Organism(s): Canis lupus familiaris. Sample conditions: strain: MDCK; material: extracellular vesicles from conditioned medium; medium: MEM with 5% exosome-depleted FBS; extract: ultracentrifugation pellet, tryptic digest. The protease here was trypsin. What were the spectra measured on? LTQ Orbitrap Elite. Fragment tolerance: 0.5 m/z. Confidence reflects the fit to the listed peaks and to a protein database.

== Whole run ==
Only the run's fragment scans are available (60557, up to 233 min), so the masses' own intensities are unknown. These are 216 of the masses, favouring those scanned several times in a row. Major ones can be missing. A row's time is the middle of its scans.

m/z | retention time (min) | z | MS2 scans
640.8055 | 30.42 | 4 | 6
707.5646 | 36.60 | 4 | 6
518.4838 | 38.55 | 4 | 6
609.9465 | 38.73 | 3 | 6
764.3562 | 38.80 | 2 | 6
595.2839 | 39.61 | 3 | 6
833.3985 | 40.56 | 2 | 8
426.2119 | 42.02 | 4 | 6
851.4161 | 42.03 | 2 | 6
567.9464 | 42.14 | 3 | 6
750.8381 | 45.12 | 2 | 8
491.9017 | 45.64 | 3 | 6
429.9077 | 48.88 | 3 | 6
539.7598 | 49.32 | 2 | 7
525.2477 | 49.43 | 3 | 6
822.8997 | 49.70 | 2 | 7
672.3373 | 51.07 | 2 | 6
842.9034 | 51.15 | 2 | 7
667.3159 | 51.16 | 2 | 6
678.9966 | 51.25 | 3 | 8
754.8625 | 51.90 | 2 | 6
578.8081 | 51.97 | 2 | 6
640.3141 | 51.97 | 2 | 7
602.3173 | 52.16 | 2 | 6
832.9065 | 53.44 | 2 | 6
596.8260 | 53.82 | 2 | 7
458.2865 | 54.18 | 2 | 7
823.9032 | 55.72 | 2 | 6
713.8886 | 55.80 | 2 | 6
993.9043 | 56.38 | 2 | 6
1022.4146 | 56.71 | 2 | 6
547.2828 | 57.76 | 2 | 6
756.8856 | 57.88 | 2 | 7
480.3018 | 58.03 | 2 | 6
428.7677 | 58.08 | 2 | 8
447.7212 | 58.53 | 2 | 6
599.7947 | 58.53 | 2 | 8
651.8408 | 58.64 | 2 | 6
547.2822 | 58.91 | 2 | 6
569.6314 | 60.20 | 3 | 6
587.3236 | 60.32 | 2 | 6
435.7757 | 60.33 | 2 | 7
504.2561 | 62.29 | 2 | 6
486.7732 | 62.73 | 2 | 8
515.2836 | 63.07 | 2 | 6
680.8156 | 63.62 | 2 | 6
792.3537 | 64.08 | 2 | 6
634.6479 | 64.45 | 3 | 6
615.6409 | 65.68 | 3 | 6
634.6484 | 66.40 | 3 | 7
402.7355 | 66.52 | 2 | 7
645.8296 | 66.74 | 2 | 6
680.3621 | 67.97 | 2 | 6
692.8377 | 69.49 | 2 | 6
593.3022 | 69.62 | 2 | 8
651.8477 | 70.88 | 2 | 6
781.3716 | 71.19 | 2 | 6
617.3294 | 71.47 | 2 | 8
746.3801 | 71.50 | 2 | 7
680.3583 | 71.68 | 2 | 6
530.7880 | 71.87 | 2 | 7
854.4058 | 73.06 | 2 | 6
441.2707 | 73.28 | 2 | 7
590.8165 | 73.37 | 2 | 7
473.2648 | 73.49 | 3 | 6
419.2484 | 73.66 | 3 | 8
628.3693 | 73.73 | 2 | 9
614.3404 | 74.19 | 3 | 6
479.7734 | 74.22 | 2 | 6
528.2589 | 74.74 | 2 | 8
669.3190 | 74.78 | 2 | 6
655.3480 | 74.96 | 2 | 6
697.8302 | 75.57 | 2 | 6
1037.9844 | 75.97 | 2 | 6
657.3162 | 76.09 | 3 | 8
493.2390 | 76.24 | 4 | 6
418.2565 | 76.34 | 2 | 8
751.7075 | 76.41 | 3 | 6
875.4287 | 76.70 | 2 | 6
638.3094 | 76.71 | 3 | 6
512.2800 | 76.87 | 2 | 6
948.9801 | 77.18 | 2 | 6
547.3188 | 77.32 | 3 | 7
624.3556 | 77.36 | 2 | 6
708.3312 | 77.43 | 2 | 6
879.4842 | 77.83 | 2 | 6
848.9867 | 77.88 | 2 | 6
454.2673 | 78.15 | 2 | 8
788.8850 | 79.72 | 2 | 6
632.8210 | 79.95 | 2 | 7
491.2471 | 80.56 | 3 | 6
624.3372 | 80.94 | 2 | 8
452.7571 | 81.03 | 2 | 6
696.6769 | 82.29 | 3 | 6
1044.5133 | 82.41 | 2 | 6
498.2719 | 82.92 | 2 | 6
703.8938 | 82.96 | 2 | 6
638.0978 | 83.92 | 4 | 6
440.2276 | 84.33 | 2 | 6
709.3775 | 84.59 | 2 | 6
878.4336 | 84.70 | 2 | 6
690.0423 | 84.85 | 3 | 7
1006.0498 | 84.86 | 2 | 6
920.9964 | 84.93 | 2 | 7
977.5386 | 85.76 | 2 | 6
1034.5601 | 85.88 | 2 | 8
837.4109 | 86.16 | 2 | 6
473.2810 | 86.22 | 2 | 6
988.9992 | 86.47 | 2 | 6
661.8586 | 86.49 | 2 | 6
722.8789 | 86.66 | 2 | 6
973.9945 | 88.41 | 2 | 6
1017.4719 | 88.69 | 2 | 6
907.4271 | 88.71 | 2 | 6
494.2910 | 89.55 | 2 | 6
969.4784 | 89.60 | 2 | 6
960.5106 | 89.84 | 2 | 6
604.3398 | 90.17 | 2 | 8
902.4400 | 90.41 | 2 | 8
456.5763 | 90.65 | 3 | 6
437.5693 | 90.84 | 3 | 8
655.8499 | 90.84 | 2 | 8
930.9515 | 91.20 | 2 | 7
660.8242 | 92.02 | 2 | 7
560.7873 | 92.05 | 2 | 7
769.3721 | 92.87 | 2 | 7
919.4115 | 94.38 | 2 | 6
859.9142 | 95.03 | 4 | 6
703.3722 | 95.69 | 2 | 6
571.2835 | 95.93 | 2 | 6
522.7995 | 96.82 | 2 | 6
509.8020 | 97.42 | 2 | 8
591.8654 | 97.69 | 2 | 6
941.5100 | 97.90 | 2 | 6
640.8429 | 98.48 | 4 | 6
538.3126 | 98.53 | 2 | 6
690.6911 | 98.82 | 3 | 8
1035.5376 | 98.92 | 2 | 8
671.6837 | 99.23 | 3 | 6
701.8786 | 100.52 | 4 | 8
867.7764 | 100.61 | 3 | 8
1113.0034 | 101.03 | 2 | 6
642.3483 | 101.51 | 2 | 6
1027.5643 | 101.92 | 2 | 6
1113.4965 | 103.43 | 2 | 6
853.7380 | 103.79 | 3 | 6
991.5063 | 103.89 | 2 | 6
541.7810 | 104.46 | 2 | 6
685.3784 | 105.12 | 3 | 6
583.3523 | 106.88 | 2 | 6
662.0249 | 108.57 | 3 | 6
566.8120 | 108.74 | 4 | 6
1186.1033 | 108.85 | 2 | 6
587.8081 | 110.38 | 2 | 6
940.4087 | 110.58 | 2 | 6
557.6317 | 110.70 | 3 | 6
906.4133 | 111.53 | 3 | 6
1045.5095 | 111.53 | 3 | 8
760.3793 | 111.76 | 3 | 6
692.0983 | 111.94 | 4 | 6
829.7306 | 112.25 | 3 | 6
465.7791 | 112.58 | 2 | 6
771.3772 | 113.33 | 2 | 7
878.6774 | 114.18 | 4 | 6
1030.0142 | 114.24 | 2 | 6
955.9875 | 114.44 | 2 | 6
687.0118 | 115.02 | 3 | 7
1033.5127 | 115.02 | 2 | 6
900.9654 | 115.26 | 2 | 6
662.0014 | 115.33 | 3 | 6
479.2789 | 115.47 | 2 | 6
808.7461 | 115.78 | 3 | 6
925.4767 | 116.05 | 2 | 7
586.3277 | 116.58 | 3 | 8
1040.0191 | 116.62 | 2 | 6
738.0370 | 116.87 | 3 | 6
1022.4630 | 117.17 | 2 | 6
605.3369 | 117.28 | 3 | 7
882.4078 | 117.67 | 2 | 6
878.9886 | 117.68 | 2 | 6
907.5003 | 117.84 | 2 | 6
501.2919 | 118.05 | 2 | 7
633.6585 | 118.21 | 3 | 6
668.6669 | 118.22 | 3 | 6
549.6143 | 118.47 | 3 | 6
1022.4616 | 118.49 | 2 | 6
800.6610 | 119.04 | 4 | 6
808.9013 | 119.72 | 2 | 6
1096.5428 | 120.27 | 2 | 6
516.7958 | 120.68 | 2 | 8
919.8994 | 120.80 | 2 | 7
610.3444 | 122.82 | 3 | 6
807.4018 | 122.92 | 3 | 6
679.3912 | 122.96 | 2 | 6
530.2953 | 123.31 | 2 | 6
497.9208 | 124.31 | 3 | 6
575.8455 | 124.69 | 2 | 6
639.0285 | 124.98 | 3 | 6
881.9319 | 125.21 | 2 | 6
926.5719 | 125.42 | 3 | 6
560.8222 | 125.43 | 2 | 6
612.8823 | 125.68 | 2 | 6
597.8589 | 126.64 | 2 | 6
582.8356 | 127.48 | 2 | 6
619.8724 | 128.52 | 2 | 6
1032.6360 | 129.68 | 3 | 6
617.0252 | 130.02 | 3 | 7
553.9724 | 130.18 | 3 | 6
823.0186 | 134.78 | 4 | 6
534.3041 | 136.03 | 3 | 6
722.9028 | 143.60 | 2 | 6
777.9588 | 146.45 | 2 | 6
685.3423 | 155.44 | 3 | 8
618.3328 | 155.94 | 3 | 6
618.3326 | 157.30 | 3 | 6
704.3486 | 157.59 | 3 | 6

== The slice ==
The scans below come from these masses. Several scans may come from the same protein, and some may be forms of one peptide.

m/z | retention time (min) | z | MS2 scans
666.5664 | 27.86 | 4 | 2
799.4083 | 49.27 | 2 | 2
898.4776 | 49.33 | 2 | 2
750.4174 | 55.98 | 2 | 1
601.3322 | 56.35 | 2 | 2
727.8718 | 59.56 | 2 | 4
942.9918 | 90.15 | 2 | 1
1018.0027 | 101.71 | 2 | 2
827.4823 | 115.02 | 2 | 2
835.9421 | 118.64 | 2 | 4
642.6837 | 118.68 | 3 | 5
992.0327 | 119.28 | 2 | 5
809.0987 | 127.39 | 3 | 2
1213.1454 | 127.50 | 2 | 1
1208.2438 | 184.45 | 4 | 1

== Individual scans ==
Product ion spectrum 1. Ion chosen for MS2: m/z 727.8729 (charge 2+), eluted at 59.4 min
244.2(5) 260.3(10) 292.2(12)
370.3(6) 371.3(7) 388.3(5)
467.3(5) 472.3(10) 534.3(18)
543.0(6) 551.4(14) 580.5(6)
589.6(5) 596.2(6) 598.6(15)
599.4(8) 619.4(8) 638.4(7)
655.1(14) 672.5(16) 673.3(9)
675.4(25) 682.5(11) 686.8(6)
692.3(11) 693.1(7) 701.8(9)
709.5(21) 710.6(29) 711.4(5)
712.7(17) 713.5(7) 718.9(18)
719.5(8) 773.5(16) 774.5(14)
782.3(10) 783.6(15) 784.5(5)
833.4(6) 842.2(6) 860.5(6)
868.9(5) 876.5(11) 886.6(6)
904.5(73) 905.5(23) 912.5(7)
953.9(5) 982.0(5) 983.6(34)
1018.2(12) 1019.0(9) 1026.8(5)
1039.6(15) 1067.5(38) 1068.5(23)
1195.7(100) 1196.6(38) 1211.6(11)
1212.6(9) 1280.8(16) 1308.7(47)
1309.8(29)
Potential peptides:
  SRVEAETMYQIK (prob. 0.99)
Ions assigned: y2 = 260.3 | y3 = 388.3 | y4 = 551.4 | y5 = 682.5 | y6 = 783.6 | y7 = 912.5 | y8 = 983.6 | y10 = 1211.6 | b2 = 244.2 | b4 = 472.3 | b6 = 672.5 | b7 = 773.5 | b8 = 904.5 | b9 = 1067.5 | b10 = 1195.7 | b10(2+) = 598.6 | b11 = 1308.7 | b11(2+) = 655.1 | y3-H2O = 370.3 | y3-NH3 = 371.3 | b8-H2O = 886.6 | a8 = 876.5 | a9 = 1039.6 | b9(2+) or y4-NH3 = 534.3 | p-H2O(2+) = 718.9 | b6 isotope = 673.3 | y6 isotope = 784.5 | b8 isotope = 905.5 | b9 isotope = 1068.5 | b10 isotope = 1196.6 | y10 isotope = 1212.6 | b11 isotope = 1309.8

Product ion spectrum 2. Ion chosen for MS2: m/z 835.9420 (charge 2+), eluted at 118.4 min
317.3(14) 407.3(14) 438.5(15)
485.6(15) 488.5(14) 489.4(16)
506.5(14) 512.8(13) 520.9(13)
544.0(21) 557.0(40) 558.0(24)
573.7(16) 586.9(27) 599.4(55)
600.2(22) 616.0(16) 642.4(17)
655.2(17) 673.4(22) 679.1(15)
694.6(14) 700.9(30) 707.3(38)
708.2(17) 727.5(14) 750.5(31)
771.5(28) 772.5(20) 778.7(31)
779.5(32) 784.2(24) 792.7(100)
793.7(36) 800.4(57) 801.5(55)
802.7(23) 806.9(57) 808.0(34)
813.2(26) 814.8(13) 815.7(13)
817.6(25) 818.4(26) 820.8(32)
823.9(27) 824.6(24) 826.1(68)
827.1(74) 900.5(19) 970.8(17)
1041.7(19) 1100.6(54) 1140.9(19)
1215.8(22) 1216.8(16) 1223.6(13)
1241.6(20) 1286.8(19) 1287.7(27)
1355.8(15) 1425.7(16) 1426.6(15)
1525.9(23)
Potential peptides:
  EAAIADAEQRGELAVK (prob. 0.99)
Ions assigned: y3 = 317.3 | y8 = 900.5 | y10 = 1100.6 | y11 = 1215.8 | y12 = 1286.8 | b7 = 642.4 | b11(2+) = 557.0 | b12 = 1241.6 | b14 = 1425.7 | b12-H2O = 1223.6 | y11-H2O(2+) or y6-NH3 = 599.4 | y15(2+) or b8 = 771.5 | p-H2O(2+) = 827.1 | y11 isotope = 1216.8 | b14 isotope = 1426.6

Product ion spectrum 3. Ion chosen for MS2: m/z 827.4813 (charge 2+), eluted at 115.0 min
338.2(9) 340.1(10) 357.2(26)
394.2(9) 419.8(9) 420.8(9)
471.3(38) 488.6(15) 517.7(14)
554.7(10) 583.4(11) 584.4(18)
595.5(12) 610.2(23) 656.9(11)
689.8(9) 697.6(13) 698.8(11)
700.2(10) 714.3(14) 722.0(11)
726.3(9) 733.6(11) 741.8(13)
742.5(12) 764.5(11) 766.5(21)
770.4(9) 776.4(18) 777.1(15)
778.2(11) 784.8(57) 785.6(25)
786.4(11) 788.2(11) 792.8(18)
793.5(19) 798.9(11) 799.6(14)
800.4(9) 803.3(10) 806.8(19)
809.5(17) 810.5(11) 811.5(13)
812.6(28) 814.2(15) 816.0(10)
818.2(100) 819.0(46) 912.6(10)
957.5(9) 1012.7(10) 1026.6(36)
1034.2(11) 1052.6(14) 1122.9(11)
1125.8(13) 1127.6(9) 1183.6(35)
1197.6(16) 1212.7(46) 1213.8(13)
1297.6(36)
Potential peptides:
  GITAVSVNQSLLNPLK (prob. 0.99)
Ions assigned: y3 = 357.2 | y4 = 471.3 | y5 = 584.4 | y6 = 697.6 | y8 = 912.6 | y9 = 1026.6 | y10 = 1125.8 | y11 = 1212.7 | b10 = 957.5 | b12 = 1183.6 | b13 = 1297.6 | y7-H2O = 766.5 | b11-H2O = 1052.6 | b8 or y14(2+) = 742.5 | p-H2O(2+) = 818.2 | y11 isotope = 1213.8

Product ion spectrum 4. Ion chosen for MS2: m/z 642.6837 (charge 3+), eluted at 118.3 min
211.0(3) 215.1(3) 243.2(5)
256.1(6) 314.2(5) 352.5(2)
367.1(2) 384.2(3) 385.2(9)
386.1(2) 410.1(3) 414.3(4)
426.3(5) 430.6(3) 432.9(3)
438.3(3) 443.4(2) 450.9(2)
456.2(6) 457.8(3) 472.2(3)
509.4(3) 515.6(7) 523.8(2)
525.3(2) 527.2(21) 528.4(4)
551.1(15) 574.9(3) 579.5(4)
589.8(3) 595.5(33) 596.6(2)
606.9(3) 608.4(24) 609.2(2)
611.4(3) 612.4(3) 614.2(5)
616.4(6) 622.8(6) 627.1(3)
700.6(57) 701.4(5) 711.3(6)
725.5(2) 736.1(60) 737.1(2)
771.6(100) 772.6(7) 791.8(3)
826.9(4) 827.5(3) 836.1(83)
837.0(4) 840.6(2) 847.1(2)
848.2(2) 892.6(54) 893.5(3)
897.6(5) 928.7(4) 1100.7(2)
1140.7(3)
Potential peptides:
  AALEAAIADAEQRGELAVK (prob. 0.99)
Ions assigned: y6 = 616.4 | y10 = 1100.7 | y10(2+) = 551.1 | y11(2+) = 608.4 | y13(2+) = 700.6 | y14(2+) = 736.1 | y15(2+) = 771.6 | y16(2+) = 836.1 | y17(2+) = 892.6 | y17(3+) = 595.5 | b3 = 256.1 | b4 = 385.2 | b5 = 456.2 | b6 = 527.2 | b10 = 897.6 | b5-H2O = 438.3 | b4 isotope = 386.1 | b6 isotope = 528.4

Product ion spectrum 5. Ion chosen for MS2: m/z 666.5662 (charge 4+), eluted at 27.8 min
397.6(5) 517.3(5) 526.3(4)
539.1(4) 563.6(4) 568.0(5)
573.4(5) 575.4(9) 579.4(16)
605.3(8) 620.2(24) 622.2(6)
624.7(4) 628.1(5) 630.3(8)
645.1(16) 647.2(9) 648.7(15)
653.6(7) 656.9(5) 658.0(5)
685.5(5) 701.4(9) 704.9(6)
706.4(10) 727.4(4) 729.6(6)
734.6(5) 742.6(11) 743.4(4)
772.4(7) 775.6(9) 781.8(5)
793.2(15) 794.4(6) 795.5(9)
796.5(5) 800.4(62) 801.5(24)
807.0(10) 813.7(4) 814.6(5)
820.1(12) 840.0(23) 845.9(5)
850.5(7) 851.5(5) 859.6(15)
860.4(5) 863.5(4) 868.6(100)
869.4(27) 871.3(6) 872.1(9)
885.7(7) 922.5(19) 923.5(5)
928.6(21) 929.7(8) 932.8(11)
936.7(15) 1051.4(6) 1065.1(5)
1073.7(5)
Potential peptides:
  ADRESAAVKPTENNEEESTSKQDK (prob. 0.99)
Ions assigned: y5 = 605.3 | y6 = 706.4 | y7 = 793.2 | y8 = 922.5 | y9 = 1051.4 | y12(2+) = 704.9 | y14(2+) = 820.1 | y15(2+) = 868.6 | y15(3+) = 579.4 | y16(2+) = 932.8 | b6 = 630.3 | b7 = 701.4 | b8 = 800.4 | b9 = 928.6 | b13(2+) = 685.5 | b14(2+) = 742.6 | b15(2+) = 807.0 | b20(2+) = 1073.7 | b23(3+) = 840.0 | y7 isotope = 794.4 | b8 isotope = 801.5 | y8 isotope = 923.5 | b9 isotope = 929.7

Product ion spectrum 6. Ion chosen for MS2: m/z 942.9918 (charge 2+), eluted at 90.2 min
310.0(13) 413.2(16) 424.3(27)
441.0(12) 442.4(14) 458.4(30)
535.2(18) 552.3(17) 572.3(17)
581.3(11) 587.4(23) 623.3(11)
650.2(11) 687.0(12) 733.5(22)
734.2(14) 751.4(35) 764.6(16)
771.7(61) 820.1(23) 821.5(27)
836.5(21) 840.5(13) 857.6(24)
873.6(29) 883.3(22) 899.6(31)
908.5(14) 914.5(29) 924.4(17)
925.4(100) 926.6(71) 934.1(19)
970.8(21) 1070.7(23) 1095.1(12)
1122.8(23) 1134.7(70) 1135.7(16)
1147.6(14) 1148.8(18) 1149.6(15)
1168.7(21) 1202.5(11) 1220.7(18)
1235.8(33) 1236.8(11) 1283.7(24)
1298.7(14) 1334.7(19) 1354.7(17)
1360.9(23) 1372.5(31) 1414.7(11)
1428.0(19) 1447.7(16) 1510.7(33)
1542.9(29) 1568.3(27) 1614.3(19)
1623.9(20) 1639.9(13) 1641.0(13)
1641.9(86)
Potential peptides:
  LDNVAHTPSSYIETLPK (prob. 0.99)
Ions assigned: y4 = 458.4 | y5 = 587.4 | y10 = 1134.7 | y11 = 1235.8 | y12(2+) = 687.0 | y14 = 1542.9 | b4 = 442.4 | b6 = 650.2 | b7 = 751.4 | b12 = 1298.7 | b15 = 1641.9 | b15(2+) = 821.5 | y15-NH3 = 1639.9 | b4-H2O = 424.3 | b14-H2O = 1510.7 | b15-H2O = 1623.9 | p-H2O(2+) = 934.1 | y10 isotope = 1135.7 | y11 isotope = 1236.8 | y15-NH3 isotope = 1641.0

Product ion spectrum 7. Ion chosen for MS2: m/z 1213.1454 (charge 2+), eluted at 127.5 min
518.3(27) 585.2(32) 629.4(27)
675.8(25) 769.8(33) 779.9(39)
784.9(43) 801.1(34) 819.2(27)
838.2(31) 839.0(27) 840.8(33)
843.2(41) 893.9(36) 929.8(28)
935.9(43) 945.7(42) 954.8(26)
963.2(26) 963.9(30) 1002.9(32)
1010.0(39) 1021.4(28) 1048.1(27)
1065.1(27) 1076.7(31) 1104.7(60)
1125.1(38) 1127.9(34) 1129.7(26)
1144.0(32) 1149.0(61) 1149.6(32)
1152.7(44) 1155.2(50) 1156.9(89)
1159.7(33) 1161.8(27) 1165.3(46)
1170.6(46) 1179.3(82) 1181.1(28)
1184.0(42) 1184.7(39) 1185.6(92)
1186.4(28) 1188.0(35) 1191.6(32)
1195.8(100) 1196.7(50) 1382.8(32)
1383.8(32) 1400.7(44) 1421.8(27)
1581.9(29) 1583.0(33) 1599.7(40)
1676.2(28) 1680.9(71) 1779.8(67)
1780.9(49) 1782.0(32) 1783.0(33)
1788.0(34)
Potential peptides:
  AALEAAIADAEQRGELAVKDANAK (prob. 0.90)
Ions assigned: y5 = 518.3 | y15 = 1599.7 | y20(2+) = 1021.4 | b17 = 1680.9 | b18 = 1779.8 | y6-NH3 = 629.4 | b18 isotope = 1780.9

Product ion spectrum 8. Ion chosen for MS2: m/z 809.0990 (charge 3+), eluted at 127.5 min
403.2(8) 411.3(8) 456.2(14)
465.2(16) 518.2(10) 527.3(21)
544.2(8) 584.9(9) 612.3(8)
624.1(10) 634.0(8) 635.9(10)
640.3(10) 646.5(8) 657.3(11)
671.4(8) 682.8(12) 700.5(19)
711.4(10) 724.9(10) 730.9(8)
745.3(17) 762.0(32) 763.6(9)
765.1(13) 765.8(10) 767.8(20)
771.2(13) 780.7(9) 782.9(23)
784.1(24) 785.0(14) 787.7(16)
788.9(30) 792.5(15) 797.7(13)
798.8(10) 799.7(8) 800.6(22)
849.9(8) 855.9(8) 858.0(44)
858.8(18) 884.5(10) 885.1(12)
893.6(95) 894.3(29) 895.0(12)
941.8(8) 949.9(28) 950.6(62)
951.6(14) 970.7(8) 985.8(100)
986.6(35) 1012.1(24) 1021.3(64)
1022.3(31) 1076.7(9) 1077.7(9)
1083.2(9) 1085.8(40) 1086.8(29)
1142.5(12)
Against scan 4, this peptide measures about 499.25 Da heavier. Recurring here: scan 4's b5 and b6. Moved by the same mass, divided by the ion's charge: scan 4's y10(2+) to 800.6 (y15(2+) here), y11(2+) to 858.0 (y16(2+) here), y13(2+) to 949.9 (y18(2+) here), y14(2+) to 985.8 (y19(2+) here), y15(2+) to 1021.3 (y20(2+) here).
Potential peptides:
  AALEAAIADAEQRGELAVKDANAK (prob. 0.99)
Ions assigned: y4 = 403.2 | y5 = 518.2 | y6 = 646.5 | y7 = 745.3 | y13(2+) = 700.5 | y14(2+) = 765.1 | y15(2+) = 800.6 | y16(2+) = 858.0 | y17(2+) = 893.6 | y18(2+) = 949.9 | y19(2+) = 985.8 | y20(2+) = 1021.3 | y21(2+) = 1085.8 | y22(2+) = 1142.5 | y22(3+) = 762.0 | b5 = 456.2 | b6 = 527.3 | b7 = 640.3 | b8 = 711.4 | a7 = 612.3 | b20(2+) or y20-H2O(2+) = 1012.1

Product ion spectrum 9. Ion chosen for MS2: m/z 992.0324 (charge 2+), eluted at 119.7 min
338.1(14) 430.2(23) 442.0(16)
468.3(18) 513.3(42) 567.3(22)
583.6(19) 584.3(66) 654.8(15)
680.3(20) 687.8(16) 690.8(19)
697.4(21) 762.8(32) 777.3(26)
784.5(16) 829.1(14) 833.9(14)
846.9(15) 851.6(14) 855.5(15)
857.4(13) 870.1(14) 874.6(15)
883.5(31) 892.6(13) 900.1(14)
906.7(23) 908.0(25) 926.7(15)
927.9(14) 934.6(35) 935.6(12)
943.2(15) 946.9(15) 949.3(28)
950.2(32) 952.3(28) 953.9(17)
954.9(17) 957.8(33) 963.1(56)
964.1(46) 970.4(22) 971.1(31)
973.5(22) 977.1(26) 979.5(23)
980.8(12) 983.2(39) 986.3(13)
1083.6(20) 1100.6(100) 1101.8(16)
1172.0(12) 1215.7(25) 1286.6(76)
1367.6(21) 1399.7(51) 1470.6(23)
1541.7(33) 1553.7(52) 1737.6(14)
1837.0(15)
Against scan 4, this peptide measures about 57.02 Da heavier. Recurring here: scan 4's y10 and y17(2+). Moved by the same mass: scan 4's b4 to 442.0, b5 to 513.3, b6 to 584.3.
Potential peptides:
  [Carbamidomethyl]-AALEAAIADAEQRGELAVK (prob. 0.90)
Ions assigned: y4 = 430.2 | y10 = 1100.6 | y11 = 1215.7 | y12 = 1286.6 | y13 = 1399.7 | y14 = 1470.6 | y15 = 1541.7 | y17(2+) = 892.6 | b4 = 442.0 | b5 = 513.3 | b6 = 584.3 | b7 = 697.4 | b9 = 883.5 | b13 = 1367.6 | b15 = 1553.7 | b15(2+) = 777.3 | b16(2+) = 833.9 | b17 = 1737.6 | b18 = 1837.0 | b11 or y10-NH3 = 1083.6 | p-H2O(2+) = 983.2

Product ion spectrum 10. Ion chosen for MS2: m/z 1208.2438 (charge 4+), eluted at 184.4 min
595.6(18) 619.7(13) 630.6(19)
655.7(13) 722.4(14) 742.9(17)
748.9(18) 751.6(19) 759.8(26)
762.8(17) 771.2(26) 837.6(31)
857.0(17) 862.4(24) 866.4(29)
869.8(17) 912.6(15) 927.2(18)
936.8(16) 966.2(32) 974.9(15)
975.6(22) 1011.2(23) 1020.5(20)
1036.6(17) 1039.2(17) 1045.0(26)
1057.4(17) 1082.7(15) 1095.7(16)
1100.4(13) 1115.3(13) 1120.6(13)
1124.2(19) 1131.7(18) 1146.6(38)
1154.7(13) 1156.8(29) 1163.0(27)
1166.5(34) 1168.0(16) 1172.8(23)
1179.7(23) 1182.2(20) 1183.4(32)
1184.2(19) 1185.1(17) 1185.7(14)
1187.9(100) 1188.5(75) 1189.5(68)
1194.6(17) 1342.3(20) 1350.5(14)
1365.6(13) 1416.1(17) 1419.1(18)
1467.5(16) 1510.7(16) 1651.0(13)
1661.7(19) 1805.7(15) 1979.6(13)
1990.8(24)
Potential peptides: unknown

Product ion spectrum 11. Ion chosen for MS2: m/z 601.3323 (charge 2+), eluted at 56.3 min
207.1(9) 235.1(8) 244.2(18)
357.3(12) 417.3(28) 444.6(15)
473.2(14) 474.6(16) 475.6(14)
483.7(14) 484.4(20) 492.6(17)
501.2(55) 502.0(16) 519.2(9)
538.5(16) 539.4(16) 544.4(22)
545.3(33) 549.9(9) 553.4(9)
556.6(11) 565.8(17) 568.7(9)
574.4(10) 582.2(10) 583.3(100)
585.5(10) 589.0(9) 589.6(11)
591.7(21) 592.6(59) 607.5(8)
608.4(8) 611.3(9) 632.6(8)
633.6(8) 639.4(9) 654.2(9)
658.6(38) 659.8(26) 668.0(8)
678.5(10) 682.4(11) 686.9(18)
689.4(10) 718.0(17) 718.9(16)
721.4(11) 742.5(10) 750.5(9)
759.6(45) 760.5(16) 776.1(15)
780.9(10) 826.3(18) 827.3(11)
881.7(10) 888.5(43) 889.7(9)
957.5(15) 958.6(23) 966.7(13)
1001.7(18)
Potential peptides:
  AEIETLKNQR (prob. 0.99)
Ions assigned: y3 = 417.3 | y4 = 545.3 | y5 = 658.6 | y6 = 759.6 | y7 = 888.5 | y8 = 1001.7 | y8(2+) = 501.2 | b5 = 544.4 | y6-NH3 = 742.5 | b6-H2O = 639.4 | p-H2O(2+) = 592.6 | y6 isotope = 760.5 | y7 isotope = 889.7

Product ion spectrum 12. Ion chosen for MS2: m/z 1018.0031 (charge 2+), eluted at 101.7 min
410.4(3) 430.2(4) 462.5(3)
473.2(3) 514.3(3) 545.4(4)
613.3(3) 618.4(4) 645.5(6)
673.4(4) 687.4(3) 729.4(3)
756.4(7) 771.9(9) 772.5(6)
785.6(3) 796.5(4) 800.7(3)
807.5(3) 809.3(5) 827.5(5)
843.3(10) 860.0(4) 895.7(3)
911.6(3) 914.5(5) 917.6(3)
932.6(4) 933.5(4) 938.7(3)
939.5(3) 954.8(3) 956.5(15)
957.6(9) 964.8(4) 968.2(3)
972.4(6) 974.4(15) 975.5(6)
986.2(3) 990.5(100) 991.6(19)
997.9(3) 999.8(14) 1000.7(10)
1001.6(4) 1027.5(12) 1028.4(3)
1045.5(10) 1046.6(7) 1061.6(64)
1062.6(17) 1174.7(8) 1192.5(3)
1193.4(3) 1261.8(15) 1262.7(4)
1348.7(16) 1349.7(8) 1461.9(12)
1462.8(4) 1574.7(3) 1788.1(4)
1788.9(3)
Potential peptides:
  ESEVEISSLAPC[Carbamidomethyl]DGVTLTK (prob. 0.99)
Ions assigned: y6 = 618.4 | y9 = 990.5 | y10 = 1061.6 | y11 = 1174.7 | y12 = 1261.8 | y13 = 1348.7 | y14 = 1461.9 | b6 = 687.4 | b9 = 974.4 | b10 = 1045.5 | b7-H2O = 756.4 | b8-H2O = 843.3 | b9-H2O = 956.5 | b10-H2O = 1027.5 | b9-H2O isotope = 957.6 | b9 isotope = 975.5 | y9 isotope = 991.6 | b10-H2O isotope = 1028.4 | b10 isotope = 1046.6 | y10 isotope = 1062.6 | y12 isotope = 1262.7 | y13 isotope = 1349.7 | y14 isotope = 1462.8

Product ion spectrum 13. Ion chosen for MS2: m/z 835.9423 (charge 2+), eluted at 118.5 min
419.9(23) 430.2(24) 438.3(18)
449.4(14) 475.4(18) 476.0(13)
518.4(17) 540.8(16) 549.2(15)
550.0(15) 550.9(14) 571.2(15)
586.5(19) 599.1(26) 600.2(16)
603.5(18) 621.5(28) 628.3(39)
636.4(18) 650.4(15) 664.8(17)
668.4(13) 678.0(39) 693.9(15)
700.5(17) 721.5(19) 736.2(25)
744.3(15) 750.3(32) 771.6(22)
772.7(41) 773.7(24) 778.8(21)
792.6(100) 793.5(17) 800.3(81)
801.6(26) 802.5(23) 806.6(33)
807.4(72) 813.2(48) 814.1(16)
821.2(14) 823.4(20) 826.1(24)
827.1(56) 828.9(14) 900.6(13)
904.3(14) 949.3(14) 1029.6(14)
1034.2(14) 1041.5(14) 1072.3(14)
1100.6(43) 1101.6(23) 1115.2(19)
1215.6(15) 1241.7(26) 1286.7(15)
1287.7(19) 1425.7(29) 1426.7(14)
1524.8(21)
The same precursor as scan 2 and at about the same time. Recurring here: that scan's b12, b14, y8, y10, y11 and y12.
Potential peptides:
  EAAIADAEQRGELAVK (prob. 0.99)
Ions assigned: y4 = 430.2 | y7 = 772.7 | y8 = 900.6 | y9 = 1029.6 | y10 = 1100.6 | y11 = 1215.6 | y12 = 1286.7 | y13(2+) = 700.5 | b6 = 571.2 | b12 = 1241.7 | b13(2+) = 678.0 | b14 = 1425.7 | b15 = 1524.8 | b5-H2O = 438.3 | y15(2+) or b8 = 771.6 | p-H2O(2+) = 827.1 | y7 isotope = 773.7 | y10 isotope = 1101.6 | b14 isotope = 1426.7

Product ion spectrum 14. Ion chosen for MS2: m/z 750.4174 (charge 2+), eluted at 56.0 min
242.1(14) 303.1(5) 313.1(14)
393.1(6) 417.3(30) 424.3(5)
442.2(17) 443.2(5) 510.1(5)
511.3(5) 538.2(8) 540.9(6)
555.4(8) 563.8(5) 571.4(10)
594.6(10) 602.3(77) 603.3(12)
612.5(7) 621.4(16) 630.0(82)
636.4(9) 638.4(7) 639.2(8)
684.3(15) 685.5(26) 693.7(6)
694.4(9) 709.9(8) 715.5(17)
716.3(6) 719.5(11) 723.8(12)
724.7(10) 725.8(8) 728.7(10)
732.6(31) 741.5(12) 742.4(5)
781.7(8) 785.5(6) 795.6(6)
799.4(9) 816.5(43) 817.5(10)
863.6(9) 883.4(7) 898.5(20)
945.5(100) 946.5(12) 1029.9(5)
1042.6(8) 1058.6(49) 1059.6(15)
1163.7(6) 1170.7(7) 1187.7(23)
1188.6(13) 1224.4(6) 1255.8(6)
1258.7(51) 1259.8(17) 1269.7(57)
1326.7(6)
Potential peptides:
  LQAEIETLK[Carbamidomethyl]NQR (prob. 0.90)
Ions assigned: y2 = 303.1 | y3 = 417.3 | y4 = 602.3 | y5 = 715.5 | y6 = 816.5 | y7 = 945.5 | y8 = 1058.6 | y9 = 1187.7 | y9(2+) = 594.6 | y10 = 1258.7 | y10(2+) = 630.0 | y11(2+) = 694.4 | b2 = 242.1 | b3 = 313.1 | b4 = 442.2 | b5 = 555.4 | b6 = 684.3 | b7 = 785.5 | b8 = 898.5 | y6-NH3 = 799.4 | y9-NH3 = 1170.7 | b4-H2O = 424.3 | b5-NH3 = 538.2 | p-H2O(2+) = 741.5 | b4 isotope = 443.2 | y4 isotope = 603.3 | y6 isotope = 817.5 | y7 isotope = 946.5 | y8 isotope = 1059.6 | y9 isotope = 1188.6 | y10 isotope = 1259.8

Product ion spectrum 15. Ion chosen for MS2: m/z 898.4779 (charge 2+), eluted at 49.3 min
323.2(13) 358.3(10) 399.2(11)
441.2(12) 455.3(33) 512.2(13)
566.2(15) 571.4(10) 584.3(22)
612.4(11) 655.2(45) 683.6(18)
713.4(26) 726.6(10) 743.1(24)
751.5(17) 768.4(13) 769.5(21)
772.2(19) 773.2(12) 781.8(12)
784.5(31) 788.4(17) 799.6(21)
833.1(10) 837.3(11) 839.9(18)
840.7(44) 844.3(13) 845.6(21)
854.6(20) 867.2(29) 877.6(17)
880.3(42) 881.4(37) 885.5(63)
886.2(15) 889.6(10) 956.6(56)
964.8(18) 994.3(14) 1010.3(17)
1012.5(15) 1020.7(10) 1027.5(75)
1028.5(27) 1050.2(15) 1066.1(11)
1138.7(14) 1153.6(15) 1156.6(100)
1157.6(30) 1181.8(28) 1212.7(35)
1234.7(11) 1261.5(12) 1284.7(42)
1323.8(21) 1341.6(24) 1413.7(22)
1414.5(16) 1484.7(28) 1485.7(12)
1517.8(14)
Potential peptides:
  VVIAEKEAATAEEPNPK (prob. 0.99)
Ions assigned: y3 = 358.3 | y4 = 455.3 | y5 = 584.3 | y6 = 713.4 | y7 = 784.5 | y8 = 885.5 | y9 = 956.6 | y10 = 1027.5 | y11 = 1156.6 | y12 = 1284.7 | y13 = 1413.7 | y14 = 1484.7 | y14(2+) = 743.1 | y15(2+) = 799.6 | b5 = 512.2 | b7 = 769.5 | b10 = 1012.5 | b12 = 1212.7 | b13 = 1341.6 | b7-H2O = 751.5 | b13-H2O = 1323.8 | a6 = 612.4 | p-H2O(2+) = 889.6 | y10 isotope = 1028.5 | y11 isotope = 1157.6 | y13 isotope = 1414.5 | y14 isotope = 1485.7

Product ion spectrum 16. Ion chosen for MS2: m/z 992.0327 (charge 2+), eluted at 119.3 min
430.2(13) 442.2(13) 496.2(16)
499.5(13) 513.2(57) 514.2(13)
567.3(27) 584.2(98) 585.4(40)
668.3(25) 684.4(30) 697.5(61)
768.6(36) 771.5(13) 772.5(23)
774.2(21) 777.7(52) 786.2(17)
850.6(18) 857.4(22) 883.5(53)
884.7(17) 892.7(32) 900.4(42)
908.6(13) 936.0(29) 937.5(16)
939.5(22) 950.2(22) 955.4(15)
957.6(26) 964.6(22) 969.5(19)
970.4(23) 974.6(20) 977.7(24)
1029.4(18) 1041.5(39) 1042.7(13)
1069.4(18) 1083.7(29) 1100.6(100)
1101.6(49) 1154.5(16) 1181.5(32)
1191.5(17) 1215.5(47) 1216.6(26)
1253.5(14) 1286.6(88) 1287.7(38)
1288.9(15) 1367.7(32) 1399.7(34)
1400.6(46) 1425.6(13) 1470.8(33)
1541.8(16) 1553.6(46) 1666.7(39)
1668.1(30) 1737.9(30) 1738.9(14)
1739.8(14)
Same precursor as scan 9 and at about the same time. Shared peaks include scan 9's y4, y10, y11, y12, y13, y14, y15 and y17(2+).
Potential peptides:
  [Carbamidomethyl]-AALEAAIADAEQRGELAVK (prob. 0.70)
Ions assigned: y4 = 430.2 | y7 = 772.5 | y8 = 900.4 | y9 = 1029.4 | y10 = 1100.6 | y11 = 1215.5 | y12 = 1286.6 | y13 = 1399.7 | y14 = 1470.8 | y15 = 1541.8 | y15(2+) = 771.5 | y17(2+) = 892.7 | b4 = 442.2 | b5 = 513.2 | b6 = 584.2 | b7 = 697.5 | b8 = 768.6 | b9 = 883.5 | b13 = 1367.7 | b13(2+) = 684.4 | b15 = 1553.6 | b15(2+) = 777.7 | b16 = 1666.7 | b17 = 1737.9 | b11 or y10-NH3 = 1083.7 | b5 isotope = 514.2 | b6 isotope = 585.4 | y10 isotope = 1101.6 | y11 isotope = 1216.6 | y12 isotope = 1287.7 | b17 isotope = 1738.9

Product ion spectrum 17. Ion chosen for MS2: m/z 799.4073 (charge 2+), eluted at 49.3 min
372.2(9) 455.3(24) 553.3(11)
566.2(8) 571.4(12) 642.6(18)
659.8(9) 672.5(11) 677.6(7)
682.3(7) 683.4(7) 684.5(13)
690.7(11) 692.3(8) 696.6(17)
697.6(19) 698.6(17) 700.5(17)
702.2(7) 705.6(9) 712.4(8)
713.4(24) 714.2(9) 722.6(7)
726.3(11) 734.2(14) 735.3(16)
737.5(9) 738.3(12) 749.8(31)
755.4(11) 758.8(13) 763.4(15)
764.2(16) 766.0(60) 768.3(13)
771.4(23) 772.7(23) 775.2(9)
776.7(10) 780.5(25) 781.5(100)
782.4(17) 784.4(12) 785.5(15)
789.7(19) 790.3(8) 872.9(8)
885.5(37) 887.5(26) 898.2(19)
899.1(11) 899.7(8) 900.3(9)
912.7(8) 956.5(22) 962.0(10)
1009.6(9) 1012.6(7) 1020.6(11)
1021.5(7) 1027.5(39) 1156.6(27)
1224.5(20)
Relative to scan 15, the neutral mass is about 198.14 Da lighter. The peaks in common include that scan's y4, y7, y8, y9, y10 and y11. Shifted by that mass: scan 15's b7 to 571.4 (b5 here).
Potential peptides:
  IAEKEAATAEEPNPK (prob. 0.99)
Ions assigned: y4 = 455.3 | y7 = 784.4 | y8 = 885.5 | y9 = 956.5 | y10 = 1027.5 | y11 = 1156.6 | b5 = 571.4 | b5-H2O = 553.3 | y6 or b7 = 713.4 | p-H2O(2+) = 790.3

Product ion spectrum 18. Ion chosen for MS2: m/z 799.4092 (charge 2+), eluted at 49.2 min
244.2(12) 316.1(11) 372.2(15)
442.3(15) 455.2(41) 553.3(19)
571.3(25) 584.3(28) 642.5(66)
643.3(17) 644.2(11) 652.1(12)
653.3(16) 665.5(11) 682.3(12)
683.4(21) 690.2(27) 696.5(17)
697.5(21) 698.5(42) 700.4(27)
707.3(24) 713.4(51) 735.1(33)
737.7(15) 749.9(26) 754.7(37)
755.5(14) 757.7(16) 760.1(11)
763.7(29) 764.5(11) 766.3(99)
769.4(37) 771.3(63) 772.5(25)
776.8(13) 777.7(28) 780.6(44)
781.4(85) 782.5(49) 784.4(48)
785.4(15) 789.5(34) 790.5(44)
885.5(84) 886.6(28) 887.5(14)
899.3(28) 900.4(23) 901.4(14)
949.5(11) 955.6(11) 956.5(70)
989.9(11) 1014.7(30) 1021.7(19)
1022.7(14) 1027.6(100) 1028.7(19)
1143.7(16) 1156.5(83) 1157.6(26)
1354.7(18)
Same precursor as scan 17 and at about the same time. The peaks in common include scan 17's b5, y4, y7, y8, y9, y10 and y11.
Potential peptides:
  IAEKEAATAEEPNPK (prob. 0.99)
Ions assigned: y2 = 244.2 | y4 = 455.2 | y5 = 584.3 | y7 = 784.4 | y8 = 885.5 | y9 = 956.5 | y10 = 1027.6 | y11 = 1156.5 | y13(2+) = 707.3 | b4 = 442.3 | b5 = 571.3 | b6 = 642.5 | b10 = 1014.7 | b11 = 1143.7 | b13 = 1354.7 | b5-H2O = 553.3 | b7-NH3 or y6-NH3 = 696.5 | y6 or b7 = 713.4 | p-H2O(2+) = 790.5 | b6 isotope = 643.3 | y7 isotope = 785.4 | y8 isotope = 886.6 | y10 isotope = 1028.7 | y11 isotope = 1157.6

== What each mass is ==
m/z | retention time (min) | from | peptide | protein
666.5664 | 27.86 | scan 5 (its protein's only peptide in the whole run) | ADRESAAVKPTENNEEESTSKQDK | Eukaryotic translation initiation factor 5B (A0A8C0NUI3) (rests on one peptide)
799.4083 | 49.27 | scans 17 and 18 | IAEKEAATAEEPNPK | NAP1L4
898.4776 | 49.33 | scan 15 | VVIAEKEAATAEEPNPK | NAP1L4
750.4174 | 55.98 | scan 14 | LQAEIETLK[Carbamidomethyl]NQR | KRT8 (or a close relative)
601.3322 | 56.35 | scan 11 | AEIETLKNQR | KRT8 (or a close relative)
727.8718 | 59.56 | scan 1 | SRVEAETMYQIK | KRT8 (or a close relative)
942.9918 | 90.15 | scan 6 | LDNVAHTPSSYIETLPK | NAP1L4
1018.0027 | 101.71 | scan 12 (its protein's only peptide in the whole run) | ESEVEISSLAPC[Carbamidomethyl]DGVTLTK | AHNAK nucleoprotein 2 (A0A8C0MAN8) (rests on one peptide)
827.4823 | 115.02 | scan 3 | GITAVSVNQSLLNPLK | KRT8 (or a close relative)
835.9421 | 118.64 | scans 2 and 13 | EAAIADAEQRGELAVK | KRT8 (or a close relative)
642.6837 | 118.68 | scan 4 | AALEAAIADAEQRGELAVK | KRT8 (or a close relative)
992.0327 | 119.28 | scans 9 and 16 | [Carbamidomethyl]-AALEAAIADAEQRGELAVK | KRT8 (or a close relative)
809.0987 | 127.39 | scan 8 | AALEAAIADAEQRGELAVKDANAK | KRT8 (or a close relative)
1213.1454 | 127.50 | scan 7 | AALEAAIADAEQRGELAVKDANAK | KRT8 (or a close relative)
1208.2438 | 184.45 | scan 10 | unlabelled | -

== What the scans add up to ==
- Scans 1, 2, 3, 4, 7, 8, 9, 11, 13 and 14: 7 peptides of Keratin, type II cytoskeletal 8 (KRT8, A0A8C0TLW9). These scans cover residues 70-85, 282-293 and 325-360 of its 491 residues. Scan 16 may belong here too.
- Scans 6, 15, 17 and 18: 3 peptides of Nucleosome assembly protein 1 like 4 (NAP1L4, A0A8C0QBM9). These scans cover residues 45-61 and 141-157 of its 386 residues.